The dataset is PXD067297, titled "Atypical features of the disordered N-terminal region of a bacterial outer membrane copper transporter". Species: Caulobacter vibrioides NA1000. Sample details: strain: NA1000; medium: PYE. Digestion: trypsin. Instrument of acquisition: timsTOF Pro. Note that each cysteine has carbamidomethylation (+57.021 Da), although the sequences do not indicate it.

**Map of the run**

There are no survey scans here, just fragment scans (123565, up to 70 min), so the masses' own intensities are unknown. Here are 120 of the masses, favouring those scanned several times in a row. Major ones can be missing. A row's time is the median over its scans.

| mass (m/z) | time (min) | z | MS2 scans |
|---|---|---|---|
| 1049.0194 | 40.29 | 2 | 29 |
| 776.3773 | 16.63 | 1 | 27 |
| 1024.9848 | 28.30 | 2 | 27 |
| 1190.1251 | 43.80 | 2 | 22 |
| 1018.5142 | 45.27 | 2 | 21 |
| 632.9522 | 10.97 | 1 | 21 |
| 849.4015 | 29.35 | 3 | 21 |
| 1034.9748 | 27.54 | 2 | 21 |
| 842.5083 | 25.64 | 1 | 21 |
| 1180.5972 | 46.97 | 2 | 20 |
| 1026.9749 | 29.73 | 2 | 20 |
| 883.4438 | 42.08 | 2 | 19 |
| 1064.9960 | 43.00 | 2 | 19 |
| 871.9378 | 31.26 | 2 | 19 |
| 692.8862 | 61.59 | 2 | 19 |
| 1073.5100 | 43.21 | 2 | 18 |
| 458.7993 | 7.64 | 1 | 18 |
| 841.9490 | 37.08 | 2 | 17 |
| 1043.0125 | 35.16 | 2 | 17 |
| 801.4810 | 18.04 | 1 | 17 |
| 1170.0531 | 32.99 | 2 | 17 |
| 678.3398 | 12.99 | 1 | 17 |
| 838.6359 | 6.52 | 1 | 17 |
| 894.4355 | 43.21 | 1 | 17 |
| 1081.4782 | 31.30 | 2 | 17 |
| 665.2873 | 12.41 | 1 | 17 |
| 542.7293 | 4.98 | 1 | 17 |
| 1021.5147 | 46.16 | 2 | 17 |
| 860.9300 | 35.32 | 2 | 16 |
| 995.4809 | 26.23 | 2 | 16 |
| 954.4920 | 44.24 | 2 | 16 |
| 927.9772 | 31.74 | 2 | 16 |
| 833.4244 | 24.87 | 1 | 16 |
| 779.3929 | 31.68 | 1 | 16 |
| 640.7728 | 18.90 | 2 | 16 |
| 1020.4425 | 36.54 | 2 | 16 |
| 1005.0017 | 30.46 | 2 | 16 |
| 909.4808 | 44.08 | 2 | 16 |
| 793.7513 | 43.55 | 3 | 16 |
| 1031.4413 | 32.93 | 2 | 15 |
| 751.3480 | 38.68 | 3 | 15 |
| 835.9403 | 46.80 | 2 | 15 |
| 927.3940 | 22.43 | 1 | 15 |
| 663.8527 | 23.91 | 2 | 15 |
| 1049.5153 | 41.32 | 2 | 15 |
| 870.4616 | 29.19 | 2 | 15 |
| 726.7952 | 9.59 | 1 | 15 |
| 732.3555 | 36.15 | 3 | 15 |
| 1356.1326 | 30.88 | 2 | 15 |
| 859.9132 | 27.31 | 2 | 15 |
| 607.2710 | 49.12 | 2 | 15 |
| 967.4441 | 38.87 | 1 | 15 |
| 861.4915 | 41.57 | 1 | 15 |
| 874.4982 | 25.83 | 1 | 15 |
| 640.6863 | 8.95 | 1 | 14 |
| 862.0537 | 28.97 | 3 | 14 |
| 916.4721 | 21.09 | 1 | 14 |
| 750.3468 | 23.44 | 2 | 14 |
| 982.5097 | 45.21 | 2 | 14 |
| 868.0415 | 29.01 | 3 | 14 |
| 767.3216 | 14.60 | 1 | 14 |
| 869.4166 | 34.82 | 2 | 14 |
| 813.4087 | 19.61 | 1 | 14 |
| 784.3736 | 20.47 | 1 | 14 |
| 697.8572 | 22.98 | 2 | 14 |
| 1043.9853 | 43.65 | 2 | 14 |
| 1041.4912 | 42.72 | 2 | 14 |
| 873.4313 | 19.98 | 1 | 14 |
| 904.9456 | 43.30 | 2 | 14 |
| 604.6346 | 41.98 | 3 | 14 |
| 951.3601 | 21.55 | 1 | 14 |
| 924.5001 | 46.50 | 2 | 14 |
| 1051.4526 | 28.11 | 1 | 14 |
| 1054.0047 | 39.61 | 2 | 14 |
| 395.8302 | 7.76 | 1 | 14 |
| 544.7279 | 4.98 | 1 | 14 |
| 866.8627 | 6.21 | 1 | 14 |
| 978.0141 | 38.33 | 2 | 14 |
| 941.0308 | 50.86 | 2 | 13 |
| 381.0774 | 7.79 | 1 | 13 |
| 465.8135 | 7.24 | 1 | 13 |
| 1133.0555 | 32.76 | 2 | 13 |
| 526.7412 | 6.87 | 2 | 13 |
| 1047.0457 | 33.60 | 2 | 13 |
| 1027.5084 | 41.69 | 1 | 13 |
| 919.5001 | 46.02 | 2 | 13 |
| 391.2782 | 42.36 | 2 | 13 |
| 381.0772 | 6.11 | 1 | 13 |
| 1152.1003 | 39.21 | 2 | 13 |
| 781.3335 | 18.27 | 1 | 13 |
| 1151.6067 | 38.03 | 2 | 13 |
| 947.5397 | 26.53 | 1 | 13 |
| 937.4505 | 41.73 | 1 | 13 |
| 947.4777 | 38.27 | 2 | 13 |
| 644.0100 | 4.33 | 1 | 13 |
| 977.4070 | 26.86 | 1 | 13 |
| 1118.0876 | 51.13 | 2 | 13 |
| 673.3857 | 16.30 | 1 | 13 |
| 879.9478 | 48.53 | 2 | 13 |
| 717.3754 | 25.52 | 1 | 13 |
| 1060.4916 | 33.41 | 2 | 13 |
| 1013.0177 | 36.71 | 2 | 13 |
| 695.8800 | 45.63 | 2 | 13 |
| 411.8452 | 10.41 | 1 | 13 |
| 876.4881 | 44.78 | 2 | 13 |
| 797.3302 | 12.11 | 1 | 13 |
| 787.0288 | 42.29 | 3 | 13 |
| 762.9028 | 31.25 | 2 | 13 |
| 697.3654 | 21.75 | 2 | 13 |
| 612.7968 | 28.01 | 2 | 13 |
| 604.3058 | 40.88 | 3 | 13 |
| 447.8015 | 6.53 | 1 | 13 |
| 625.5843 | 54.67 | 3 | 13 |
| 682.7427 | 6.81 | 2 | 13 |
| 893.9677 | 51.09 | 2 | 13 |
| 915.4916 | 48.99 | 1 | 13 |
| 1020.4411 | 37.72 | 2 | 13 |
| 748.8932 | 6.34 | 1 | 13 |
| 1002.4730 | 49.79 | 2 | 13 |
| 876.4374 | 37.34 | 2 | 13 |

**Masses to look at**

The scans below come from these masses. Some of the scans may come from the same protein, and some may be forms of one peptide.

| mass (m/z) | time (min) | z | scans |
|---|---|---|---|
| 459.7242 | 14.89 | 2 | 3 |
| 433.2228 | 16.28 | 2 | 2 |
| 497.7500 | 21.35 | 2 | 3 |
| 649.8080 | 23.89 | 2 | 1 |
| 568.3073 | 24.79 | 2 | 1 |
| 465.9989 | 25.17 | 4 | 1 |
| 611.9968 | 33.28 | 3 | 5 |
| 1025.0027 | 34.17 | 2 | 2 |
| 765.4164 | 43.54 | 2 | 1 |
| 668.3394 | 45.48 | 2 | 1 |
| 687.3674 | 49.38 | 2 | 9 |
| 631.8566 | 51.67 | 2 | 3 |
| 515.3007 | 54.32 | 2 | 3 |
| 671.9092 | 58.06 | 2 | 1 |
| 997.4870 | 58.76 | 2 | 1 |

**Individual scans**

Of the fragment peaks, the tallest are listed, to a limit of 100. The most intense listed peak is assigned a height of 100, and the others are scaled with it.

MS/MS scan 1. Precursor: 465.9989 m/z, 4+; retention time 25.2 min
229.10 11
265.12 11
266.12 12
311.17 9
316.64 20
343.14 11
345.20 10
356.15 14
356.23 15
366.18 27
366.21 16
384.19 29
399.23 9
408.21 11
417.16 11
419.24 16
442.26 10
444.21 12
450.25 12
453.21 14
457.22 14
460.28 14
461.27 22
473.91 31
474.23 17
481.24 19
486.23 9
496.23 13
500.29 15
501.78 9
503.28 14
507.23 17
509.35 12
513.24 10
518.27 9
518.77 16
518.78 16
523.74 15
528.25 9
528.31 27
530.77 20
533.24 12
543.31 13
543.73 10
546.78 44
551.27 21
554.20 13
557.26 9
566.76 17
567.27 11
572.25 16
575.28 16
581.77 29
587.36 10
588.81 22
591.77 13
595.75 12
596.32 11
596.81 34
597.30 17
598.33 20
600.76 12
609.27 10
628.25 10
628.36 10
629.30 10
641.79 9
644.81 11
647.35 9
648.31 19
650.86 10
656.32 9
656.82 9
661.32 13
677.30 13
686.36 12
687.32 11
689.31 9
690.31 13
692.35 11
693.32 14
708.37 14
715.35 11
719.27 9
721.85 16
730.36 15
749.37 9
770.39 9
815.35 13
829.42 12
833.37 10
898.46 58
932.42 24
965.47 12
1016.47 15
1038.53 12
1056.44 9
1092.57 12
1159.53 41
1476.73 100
Candidate peptides: {"LTGIGPMVGHNVSHSNIK": "99%"}
Source protein: Large ribosomal subunit protein bL28 (rpmB, B8H0R5)
Peak labels:
ion	m/z
y14	1476.73
y8	898.46
y10++	546.78
y13+++	473.91
y4	461.27
b12++	588.81
y5	598.33
b11-NH3++	530.77
y3-H2O	356.23
y14-NH3++	730.36
y10	1092.57
y11++	596.32
b14-NH3++	692.35
y9++	518.27

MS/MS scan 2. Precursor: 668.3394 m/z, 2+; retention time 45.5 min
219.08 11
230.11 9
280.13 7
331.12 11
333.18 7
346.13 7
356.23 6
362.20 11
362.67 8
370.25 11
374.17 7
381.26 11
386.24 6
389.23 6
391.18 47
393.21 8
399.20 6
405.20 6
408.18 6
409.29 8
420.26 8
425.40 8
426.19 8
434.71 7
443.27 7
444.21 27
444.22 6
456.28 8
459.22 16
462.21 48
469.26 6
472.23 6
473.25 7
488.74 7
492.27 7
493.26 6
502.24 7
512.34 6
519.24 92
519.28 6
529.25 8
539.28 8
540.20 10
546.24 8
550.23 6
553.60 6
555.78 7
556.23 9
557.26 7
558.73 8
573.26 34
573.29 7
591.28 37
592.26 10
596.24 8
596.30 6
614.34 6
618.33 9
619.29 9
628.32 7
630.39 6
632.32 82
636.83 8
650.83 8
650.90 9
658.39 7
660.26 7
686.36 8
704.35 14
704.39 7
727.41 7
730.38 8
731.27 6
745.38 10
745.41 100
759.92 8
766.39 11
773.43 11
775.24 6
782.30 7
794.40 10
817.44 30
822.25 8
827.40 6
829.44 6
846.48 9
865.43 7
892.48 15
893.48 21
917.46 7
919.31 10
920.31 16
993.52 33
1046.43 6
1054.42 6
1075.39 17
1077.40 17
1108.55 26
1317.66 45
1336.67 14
Candidate peptides: {"GGLDTFLLGAKDE": "99%"}
Source protein: Large ribosomal subunit protein bL28 (rpmB, B8H0R5)
Peak labels:
ion	m/z
y7	745.41
y5	519.24
y6	632.32
y4	462.21
y3	391.18
b6	591.28
b6-H2O	573.26
y9	993.52
b8	817.44
b5	444.21
y10	1108.55
y8	892.48
b7	704.35
b7-H2O	686.36
b5-H2O	426.19
y7-H2O	727.41

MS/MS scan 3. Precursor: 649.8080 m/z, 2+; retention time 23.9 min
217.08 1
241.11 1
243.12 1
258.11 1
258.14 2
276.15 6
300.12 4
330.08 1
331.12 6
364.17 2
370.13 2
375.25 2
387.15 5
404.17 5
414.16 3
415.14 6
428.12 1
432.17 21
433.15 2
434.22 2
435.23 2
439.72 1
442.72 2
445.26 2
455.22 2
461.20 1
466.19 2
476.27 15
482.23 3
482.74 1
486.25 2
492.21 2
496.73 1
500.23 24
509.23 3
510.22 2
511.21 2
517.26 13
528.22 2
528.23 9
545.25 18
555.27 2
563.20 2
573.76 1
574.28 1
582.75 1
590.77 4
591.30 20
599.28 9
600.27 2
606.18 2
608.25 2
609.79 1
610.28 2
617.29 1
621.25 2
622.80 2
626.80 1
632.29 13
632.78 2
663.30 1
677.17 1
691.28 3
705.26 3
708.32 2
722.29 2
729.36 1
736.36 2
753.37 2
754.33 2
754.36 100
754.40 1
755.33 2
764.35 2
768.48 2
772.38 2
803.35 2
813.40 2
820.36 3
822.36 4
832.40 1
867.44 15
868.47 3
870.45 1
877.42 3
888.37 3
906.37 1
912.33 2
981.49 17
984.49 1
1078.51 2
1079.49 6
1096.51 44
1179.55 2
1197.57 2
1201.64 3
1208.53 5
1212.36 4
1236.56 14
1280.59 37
Candidate peptides: {"TTDNIYDTVEK": "99%"}
Source protein: 4-hydroxyphenylpyruvate dioxygenase (CCNA_02616, A0A0H3CB33)
Peak labels:
ion	m/z
y6	754.36
y9	1096.51
b4	432.17
y5	591.30
b5	545.25
y8	981.49
y4	476.27
y7	867.44
a5	517.26
b5-NH3	528.23
y10++	599.28
b4-NH3	415.14
y2	276.15
y9-NH3	1079.49
internal-TDN	331.12
a4	404.17
y10-NH3++	590.77
b3-H2O	300.12
b4-H2O	414.16
b6-NH3	691.28
y10	1197.57
y7++	434.22
y6-H2O	736.36
y10-H2O	1179.55
y2-H2O	258.14
y9-H2O	1078.51
b6	708.32
b8-H2O	906.37

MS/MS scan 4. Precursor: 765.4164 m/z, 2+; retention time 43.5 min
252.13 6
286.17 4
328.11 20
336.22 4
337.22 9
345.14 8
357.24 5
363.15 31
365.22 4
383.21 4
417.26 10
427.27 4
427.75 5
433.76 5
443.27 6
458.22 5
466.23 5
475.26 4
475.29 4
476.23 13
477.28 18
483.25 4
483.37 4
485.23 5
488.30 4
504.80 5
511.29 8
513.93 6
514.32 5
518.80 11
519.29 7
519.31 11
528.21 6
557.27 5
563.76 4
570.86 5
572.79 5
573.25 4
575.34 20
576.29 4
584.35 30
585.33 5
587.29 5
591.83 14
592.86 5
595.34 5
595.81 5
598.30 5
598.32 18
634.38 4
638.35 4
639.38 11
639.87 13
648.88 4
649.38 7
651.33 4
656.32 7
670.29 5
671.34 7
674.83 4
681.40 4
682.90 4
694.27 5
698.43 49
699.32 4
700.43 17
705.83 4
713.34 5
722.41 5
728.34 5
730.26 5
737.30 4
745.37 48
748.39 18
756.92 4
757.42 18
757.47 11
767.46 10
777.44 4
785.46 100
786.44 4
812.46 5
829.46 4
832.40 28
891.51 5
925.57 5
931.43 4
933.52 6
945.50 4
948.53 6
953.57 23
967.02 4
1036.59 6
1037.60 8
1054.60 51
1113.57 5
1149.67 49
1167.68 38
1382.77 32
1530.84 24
Candidate peptides: {"RFLPALSPATLQSE": "99%"}
Source protein: Large ribosomal subunit protein bL28 (rpmB, B8H0R5)
Peak labels:
ion	m/z
b7	785.46
b10	1054.60
b6	698.43
b11-H2O	1149.67
y7	745.37
b11	1167.68
b13	1382.77
y3	363.15
b11++	584.35
y8	832.40
b9	953.57
b11-H2O++	575.34
internal-PATLQS	598.32
b9++	477.28
b12-NH3++	639.87
y4	476.23
b10-H2O++ M+1	519.31
b10-H2O++	518.80
a7	757.47
b12-H2O++	639.38
b3	417.26
b7-H2O	767.46
internal-PATLQ	511.29
b10-NH3	1037.60
y3-H2O	345.14
b10-NH3++	519.29
b10-H2O	1036.59
y4-H2O	458.22
y7-NH3	728.34
b4	514.32
y11	1113.57
b6-NH3	681.40
b13-H2O++	682.90
y9	945.50
precursor-NH3++	756.92
internal-ATL	286.17

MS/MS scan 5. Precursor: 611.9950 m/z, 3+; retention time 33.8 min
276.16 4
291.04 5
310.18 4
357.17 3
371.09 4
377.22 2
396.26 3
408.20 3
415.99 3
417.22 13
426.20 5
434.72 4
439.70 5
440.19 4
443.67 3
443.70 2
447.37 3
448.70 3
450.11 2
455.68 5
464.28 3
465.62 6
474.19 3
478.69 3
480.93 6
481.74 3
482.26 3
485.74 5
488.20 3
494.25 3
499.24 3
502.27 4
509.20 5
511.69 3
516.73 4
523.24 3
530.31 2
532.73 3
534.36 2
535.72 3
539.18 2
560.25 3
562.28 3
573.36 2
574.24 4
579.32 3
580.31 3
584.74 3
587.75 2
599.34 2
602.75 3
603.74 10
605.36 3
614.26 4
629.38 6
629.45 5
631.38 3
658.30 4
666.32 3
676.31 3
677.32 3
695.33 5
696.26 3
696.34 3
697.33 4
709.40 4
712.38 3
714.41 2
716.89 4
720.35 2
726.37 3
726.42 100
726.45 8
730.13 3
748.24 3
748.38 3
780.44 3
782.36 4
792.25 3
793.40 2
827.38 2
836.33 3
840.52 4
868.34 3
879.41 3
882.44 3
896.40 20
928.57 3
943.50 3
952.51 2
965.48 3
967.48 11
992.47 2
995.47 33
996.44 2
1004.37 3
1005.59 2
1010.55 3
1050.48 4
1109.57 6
Candidate peptides: {"AMQGHAVSNVIPVIGANR": "90%"}
Source protein: N-carbamoylputrescine amidase (CCNA_00212, A0A0H3C689)
Peak labels:
ion	m/z
y7	726.42
b10	995.47
b9	896.40
y4	417.22
a10	967.48
y6	629.38
b7	695.33
b9-H2O++	439.70
b8	782.36
y7-NH3	709.40
b9-NH3++	440.19
b9++	448.70
b7-H2O	677.32
y5	530.31

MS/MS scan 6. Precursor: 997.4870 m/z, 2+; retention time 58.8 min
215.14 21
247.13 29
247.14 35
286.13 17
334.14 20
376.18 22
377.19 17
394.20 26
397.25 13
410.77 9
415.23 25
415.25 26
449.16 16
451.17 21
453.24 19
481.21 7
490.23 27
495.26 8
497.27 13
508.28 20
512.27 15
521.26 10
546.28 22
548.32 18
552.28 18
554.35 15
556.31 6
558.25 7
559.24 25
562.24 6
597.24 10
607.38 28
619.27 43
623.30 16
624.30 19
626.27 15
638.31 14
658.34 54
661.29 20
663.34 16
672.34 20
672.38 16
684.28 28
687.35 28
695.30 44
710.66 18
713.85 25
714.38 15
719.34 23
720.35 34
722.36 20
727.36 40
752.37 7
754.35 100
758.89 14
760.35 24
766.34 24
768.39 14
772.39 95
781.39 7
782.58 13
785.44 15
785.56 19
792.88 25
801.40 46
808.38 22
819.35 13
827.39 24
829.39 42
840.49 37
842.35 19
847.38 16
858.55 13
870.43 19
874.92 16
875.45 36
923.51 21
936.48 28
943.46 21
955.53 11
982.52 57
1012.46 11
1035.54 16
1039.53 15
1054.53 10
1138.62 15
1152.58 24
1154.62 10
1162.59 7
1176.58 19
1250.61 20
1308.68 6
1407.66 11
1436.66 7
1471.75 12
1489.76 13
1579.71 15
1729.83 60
Candidate peptides: {"TLVTDQNPLGLDGFEFVE": "99%"}
Source protein: 4-hydroxyphenylpyruvate dioxygenase (CCNA_02616, A0A0H3CB33)
Peak labels:
ion	m/z
b7	772.39
b16-H2O	1729.83
b9	982.52
b6	658.34
y2	247.13
y3	394.20
b4	415.25
y3-H2O	376.18
b2	215.14
b12-NH3	1250.61
internal-QNPL	453.24
y7	842.35
internal-DGFE	449.16
b10	1039.53
y14	1579.71
b5-H2O	512.27
b14	1471.75
y9	1012.46

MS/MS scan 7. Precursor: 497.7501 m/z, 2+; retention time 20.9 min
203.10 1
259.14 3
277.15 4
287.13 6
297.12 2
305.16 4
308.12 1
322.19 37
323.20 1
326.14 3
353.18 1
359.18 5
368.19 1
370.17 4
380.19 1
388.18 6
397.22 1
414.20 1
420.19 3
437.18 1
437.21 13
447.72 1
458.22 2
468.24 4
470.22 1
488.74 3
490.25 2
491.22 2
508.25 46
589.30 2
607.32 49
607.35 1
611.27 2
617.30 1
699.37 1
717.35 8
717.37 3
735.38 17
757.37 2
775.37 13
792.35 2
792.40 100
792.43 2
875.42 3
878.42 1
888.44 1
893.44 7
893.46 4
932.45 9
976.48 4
Candidate peptides: {"TTGQVADFR": "99%"}
Source protein: 4-hydroxyphenylpyruvate dioxygenase (CCNA_02616, A0A0H3CB33)
Peak labels:
ion	m/z
y7	792.40
y5	607.32
y4	508.25
y2	322.19
y6	735.38
y3	437.21
y7-NH3	775.37
y8	893.44
b4	388.18
internal-TGQ	287.13
y6-H2O++	359.18
b4-H2O	370.17
y2-NH3	305.16
precursor-H2O++	488.74
y6-H2O	717.37
y8-H2O	875.42
y3-NH3	420.19
y4-NH3	491.22
y4-H2O	490.25
y6++	368.19
internal-QVAD	414.20
b5-NH3	470.22
b2	203.10

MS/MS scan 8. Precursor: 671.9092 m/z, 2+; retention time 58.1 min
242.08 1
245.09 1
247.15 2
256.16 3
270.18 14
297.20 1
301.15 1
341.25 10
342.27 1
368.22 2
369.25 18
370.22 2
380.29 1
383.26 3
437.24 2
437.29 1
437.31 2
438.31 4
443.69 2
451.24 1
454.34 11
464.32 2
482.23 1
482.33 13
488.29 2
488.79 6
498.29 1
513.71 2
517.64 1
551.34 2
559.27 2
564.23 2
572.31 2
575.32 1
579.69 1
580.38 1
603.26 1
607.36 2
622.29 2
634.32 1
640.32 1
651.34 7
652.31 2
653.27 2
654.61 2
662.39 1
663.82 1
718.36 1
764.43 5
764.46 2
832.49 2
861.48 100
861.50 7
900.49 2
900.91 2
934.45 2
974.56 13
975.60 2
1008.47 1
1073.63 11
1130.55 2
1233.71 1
Candidate peptides: {"LGVVIPISIFER": "99%"}
Source protein: N-carbamoylputrescine amidase (CCNA_00212, A0A0H3C689)
Peak labels:
ion	m/z
y7	861.48
b4	369.25
b3	270.18
y8	974.56
b5	482.33
y9	1073.63
a5	454.34
a4	341.25
y5	651.34
y6	764.43
internal-GVV	256.16
b5-H2O	464.32
y5-NH3	634.32

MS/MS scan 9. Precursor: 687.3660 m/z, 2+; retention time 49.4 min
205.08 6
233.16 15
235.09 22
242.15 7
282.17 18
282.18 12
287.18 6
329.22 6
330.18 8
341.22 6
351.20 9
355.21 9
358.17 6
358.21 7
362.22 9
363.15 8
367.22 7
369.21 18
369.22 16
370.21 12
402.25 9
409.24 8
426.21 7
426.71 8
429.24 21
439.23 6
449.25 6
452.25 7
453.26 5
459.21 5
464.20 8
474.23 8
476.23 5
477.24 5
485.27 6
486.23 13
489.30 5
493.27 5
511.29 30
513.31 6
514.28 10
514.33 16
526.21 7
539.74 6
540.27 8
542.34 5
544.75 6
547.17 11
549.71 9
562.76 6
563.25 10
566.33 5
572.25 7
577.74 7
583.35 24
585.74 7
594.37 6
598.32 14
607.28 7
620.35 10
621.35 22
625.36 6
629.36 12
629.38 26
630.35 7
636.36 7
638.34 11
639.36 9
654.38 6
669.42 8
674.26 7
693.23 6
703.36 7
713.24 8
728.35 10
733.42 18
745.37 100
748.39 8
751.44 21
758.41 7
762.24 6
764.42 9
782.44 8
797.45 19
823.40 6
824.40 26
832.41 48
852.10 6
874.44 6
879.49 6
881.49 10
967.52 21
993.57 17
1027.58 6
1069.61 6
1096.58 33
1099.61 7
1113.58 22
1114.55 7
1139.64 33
Compared with scan 4, this peptide measures about 156.10 Da lighter. Recurring here: scan 4's y3, y4, y7, y8 and y11. Shifted by that mass: scan 4's b4 to 358.21 (b3 here), b6 to 542.34 (b5 here), b7 to 629.36 (b6 here), b9 to 797.45 (b8 here).
Candidate peptides: {"FLPALSPATLQSE": "99%"}
Source protein: Large ribosomal subunit protein bL28 (rpmB, B8H0R5)
Peak labels:
ion	m/z
y7	745.37
y8	832.41
b11	1139.64
y2	235.09
y11	1113.58
b4	429.24
b8	797.45
b10-H2O	993.57
a5	514.33
a2	233.16
internal-PATLQS	598.32
b6	629.36
y7-NH3	728.35
y3	363.15
b3	358.21
y4-NH3	459.21
y4	476.23
b5	542.34

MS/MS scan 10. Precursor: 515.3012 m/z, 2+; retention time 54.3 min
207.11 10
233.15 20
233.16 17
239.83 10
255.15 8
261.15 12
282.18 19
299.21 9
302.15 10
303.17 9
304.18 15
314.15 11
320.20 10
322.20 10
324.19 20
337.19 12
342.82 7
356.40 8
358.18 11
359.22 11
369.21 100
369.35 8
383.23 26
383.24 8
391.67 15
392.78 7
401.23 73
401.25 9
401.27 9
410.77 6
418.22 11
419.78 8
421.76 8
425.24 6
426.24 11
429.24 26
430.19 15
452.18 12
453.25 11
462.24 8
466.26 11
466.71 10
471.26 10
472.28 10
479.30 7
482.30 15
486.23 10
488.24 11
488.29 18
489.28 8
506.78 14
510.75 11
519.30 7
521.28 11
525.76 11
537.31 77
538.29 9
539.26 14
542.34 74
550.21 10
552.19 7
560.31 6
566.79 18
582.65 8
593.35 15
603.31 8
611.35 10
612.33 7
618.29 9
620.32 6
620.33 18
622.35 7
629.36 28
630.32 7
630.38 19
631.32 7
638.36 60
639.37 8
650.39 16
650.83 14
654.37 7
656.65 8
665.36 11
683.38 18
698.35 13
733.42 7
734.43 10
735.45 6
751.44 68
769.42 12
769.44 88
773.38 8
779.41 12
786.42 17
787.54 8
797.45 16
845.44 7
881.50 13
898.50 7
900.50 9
Relative to scan 9, the neutral mass is about 344.13 Da lighter. The peaks in common include that scan's b4, b5, b6 and b8. Moved by the same mass: scan 9's y7 to 401.23 (y4 here), y11 to 769.44 (y8 here).
Candidate peptides: {"FLPALSPATL": "99%"}
Source protein: Large ribosomal subunit protein bL28 (rpmB, B8H0R5)
Peak labels:
ion	m/z
internal-PALS	369.21
y8	769.44
b5	542.34
y4	401.23
y8-H2O	751.44
b6	629.36
y4-H2O	383.23
b4	429.24
y2	233.15
a2	233.16
b8	797.45
y3	304.18
precursor-NH3++	506.78
b6-H2O	611.35
a4	401.25
b9	898.50

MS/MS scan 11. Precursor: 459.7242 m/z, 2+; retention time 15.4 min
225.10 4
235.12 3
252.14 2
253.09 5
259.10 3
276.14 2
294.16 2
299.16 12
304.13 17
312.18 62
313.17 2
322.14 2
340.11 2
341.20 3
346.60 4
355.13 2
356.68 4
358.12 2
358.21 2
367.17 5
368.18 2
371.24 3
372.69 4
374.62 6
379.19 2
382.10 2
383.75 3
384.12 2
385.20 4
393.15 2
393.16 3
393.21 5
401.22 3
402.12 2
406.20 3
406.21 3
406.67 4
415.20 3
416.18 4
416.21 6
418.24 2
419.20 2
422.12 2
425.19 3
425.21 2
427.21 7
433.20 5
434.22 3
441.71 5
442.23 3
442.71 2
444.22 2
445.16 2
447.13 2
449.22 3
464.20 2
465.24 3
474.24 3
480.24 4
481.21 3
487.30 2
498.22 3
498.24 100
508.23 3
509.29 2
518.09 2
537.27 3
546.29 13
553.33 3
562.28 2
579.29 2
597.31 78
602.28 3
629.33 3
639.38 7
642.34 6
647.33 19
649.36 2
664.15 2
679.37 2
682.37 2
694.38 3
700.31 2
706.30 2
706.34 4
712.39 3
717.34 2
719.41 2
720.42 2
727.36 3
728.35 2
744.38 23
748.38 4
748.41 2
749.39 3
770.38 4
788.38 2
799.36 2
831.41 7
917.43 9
Candidate peptides: {"SSFVADHR": "99%"}
Source protein: N-carbamoylputrescine amidase (CCNA_00212, A0A0H3C689)
Peak labels:
ion	m/z
y4	498.24
y5	597.31
y2	312.18
y6	744.38
b3-H2O	304.13
y5++	299.16
y7	831.41
y3	427.21
y7++	416.21
internal-DH	253.09
y6++	372.69
b5-H2O	474.24
y6-NH3	727.36
y4-NH3	481.21
y5-H2O	579.29
y2-H2O	294.16
b3	322.14

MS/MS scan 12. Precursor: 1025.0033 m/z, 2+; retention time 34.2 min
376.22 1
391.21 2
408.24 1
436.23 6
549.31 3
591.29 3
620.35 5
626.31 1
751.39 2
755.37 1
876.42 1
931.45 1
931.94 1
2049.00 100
Candidate peptides: {"GIQHLAMTTDNIYDTVEK": "90%"}
Source protein: 4-hydroxyphenylpyruvate dioxygenase (CCNA_02616, A0A0H3CB33)
Peak labels:
ion	m/z
b4	436.23
b6	620.35
y5	591.29
b5	549.31
b7	751.39

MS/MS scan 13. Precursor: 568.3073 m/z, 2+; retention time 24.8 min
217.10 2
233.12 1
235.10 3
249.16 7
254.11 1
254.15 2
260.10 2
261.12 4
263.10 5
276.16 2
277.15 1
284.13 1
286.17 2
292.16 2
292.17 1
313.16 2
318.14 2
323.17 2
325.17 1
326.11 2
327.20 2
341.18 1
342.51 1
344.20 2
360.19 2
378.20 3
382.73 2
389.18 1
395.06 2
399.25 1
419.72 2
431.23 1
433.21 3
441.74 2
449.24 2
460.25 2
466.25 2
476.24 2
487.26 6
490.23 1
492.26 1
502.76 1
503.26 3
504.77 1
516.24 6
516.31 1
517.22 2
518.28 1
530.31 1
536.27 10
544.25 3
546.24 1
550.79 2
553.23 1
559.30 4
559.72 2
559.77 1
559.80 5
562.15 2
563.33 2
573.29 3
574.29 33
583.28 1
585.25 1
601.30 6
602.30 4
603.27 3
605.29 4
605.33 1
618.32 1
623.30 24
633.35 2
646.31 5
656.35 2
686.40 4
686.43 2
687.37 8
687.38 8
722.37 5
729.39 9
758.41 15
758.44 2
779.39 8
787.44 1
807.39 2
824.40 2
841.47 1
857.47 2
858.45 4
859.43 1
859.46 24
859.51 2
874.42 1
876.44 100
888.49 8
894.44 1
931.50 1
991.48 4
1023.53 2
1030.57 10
Candidate peptides: {"LYTALSSGRPA": "99%"}
Source protein: N-carbamoylputrescine amidase (CCNA_00212, A0A0H3C689)
Peak labels:
ion	m/z
y6	574.29
y9	859.46
y8	758.41
y7	687.38
a2	249.16
y5	487.26
precursor-NH3++	559.80
precursor-H2O++	559.30
b3	378.20
b9-H2O++	466.25
b4	449.24
b3-H2O	360.19
y7++	344.20
b4-H2O	431.23
b2	277.15
b9-H2O	931.50
y10-H2O++	502.76

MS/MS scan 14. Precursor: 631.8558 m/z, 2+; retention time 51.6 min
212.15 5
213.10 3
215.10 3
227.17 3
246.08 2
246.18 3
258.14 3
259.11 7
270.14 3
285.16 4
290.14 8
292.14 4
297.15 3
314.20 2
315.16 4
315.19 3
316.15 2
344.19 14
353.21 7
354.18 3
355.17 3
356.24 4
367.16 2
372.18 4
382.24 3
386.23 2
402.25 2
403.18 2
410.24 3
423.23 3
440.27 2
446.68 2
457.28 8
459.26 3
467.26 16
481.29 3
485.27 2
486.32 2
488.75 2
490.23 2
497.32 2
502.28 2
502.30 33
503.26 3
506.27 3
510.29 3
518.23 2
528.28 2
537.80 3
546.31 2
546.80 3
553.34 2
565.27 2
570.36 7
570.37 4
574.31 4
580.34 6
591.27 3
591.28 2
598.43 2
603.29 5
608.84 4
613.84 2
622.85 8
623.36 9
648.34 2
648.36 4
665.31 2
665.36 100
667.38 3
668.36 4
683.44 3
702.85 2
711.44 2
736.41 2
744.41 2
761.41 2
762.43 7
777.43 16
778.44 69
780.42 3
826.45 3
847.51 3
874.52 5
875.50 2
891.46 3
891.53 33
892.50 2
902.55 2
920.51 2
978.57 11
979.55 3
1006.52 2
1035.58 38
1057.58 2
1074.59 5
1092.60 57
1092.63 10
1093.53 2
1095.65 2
Candidate peptides: {"GIGGSLLYLVDR": "99%"}
Source protein: 4-hydroxyphenylpyruvate dioxygenase (CCNA_02616, A0A0H3CB33)
Peak labels:
ion	m/z
y5	665.36
y6	778.44
y10	1092.60
y9	1035.58
y4	502.30
y7	891.53
b6-H2O	467.26
a5	344.19
y8	978.57
precursor-NH3++	623.36
a6	457.28
precursor-H2O++	622.85
b7-H2O	580.34
b9	874.52
y10-H2O	1074.59
b4	285.16
b5	372.18
internal-IGGS	315.16
y10++	546.80
internal-VD	215.10
internal-GSL	258.14
y10-H2O++	537.80
b5-H2O	354.18
b6	485.27
b8	761.41
y5-NH3	648.34

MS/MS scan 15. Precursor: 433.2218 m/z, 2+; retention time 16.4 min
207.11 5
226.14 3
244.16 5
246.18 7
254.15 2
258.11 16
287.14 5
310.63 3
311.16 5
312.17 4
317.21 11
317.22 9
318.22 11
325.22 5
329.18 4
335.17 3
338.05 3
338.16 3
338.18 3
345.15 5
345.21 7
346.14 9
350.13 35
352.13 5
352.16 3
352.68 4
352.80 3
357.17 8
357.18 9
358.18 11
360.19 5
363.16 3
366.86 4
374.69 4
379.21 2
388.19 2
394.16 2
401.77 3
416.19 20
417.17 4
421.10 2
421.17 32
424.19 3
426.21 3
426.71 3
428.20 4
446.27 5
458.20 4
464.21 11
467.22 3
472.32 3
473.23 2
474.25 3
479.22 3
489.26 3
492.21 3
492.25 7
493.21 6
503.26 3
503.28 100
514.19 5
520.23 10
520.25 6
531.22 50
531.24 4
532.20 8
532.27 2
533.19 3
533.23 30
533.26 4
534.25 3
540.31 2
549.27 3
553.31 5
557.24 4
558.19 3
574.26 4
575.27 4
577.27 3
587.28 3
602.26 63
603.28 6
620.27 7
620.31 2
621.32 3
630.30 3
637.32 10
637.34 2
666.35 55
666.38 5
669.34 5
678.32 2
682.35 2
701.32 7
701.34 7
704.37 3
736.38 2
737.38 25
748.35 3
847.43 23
Candidate peptides: {"QAYADAVK": "98%"}
Source protein: 4-hydroxyphenylpyruvate dioxygenase (CCNA_02616, A0A0H3CB33)
Peak labels:
ion	m/z
y5	503.28
b6-H2O	602.26
y6	666.35
b5-H2O	531.22
internal-YAD	350.13
internal-AYAD	421.17
y7	737.38
b4-H2O	416.19
internal-ADA	258.11
y3	317.22
b3-NH3	346.14
b5-NH3	532.20
b7-H2O	701.32
b6	620.27
y2	246.18
y7-H2O++	360.19
b3-H2O	345.15
b4-NH3	417.17
a3	335.17
b3	363.16

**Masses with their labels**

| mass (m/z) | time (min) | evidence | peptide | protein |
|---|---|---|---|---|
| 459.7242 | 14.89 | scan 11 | SSFVADHR | N-carbamoylputrescine amidase (A0A0H3C689) |
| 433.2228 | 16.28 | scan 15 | QAYADAVK | 4-hydroxyphenylpyruvate dioxygenase (A0A0H3CB33) |
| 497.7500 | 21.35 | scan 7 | TTGQVADFR | 4-hydroxyphenylpyruvate dioxygenase (A0A0H3CB33) |
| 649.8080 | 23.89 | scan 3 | TTDNIYDTVEK | 4-hydroxyphenylpyruvate dioxygenase (A0A0H3CB33) |
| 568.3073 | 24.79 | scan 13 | LYTALSSGRPA | N-carbamoylputrescine amidase (A0A0H3C689) |
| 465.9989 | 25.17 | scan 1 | LTGIGPMVGHNVSHSNIK | rpmB |
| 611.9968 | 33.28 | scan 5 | AMQGHAVSNVIPVIGANR | N-carbamoylputrescine amidase (A0A0H3C689) |
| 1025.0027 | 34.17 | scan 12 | GIQHLAMTTDNIYDTVEK | 4-hydroxyphenylpyruvate dioxygenase (A0A0H3CB33) |
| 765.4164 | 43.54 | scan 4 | RFLPALSPATLQSE | rpmB |
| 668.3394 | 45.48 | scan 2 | GGLDTFLLGAKDE | rpmB |
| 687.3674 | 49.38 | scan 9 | FLPALSPATLQSE | rpmB |
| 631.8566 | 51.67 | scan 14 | GIGGSLLYLVDR | 4-hydroxyphenylpyruvate dioxygenase (A0A0H3CB33) |
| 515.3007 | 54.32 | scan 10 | FLPALSPATL | rpmB |
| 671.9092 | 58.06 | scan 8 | LGVVIPISIFER | N-carbamoylputrescine amidase (A0A0H3C689) |
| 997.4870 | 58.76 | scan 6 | TLVTDQNPLGLDGFEFVE | 4-hydroxyphenylpyruvate dioxygenase (A0A0H3CB33) |

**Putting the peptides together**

- Scans 1, 2, 4, 9 and 10: 5 peptides of Large ribosomal subunit protein bL28 (rpmB, B8H0R5). These scans cover residues 7-24, 28-41 and 63-75 of its 99 residues.
- Scans 3, 6, 7, 12, 14 and 15: 6 peptides of 4-hydroxyphenylpyruvate dioxygenase (CCNA_02616, A0A0H3CB33). These scans cover residues 2-19, 64-72, 91-98, 120-131 and 239-256 of its 357 residues.
- Scans 5, 8, 11 and 13: 4 peptides of N-carbamoylputrescine amidase (CCNA_00212, A0A0H3C689). These scans cover residues 82-93, 198-215, 234-241 and 282-292 of its 292 residues.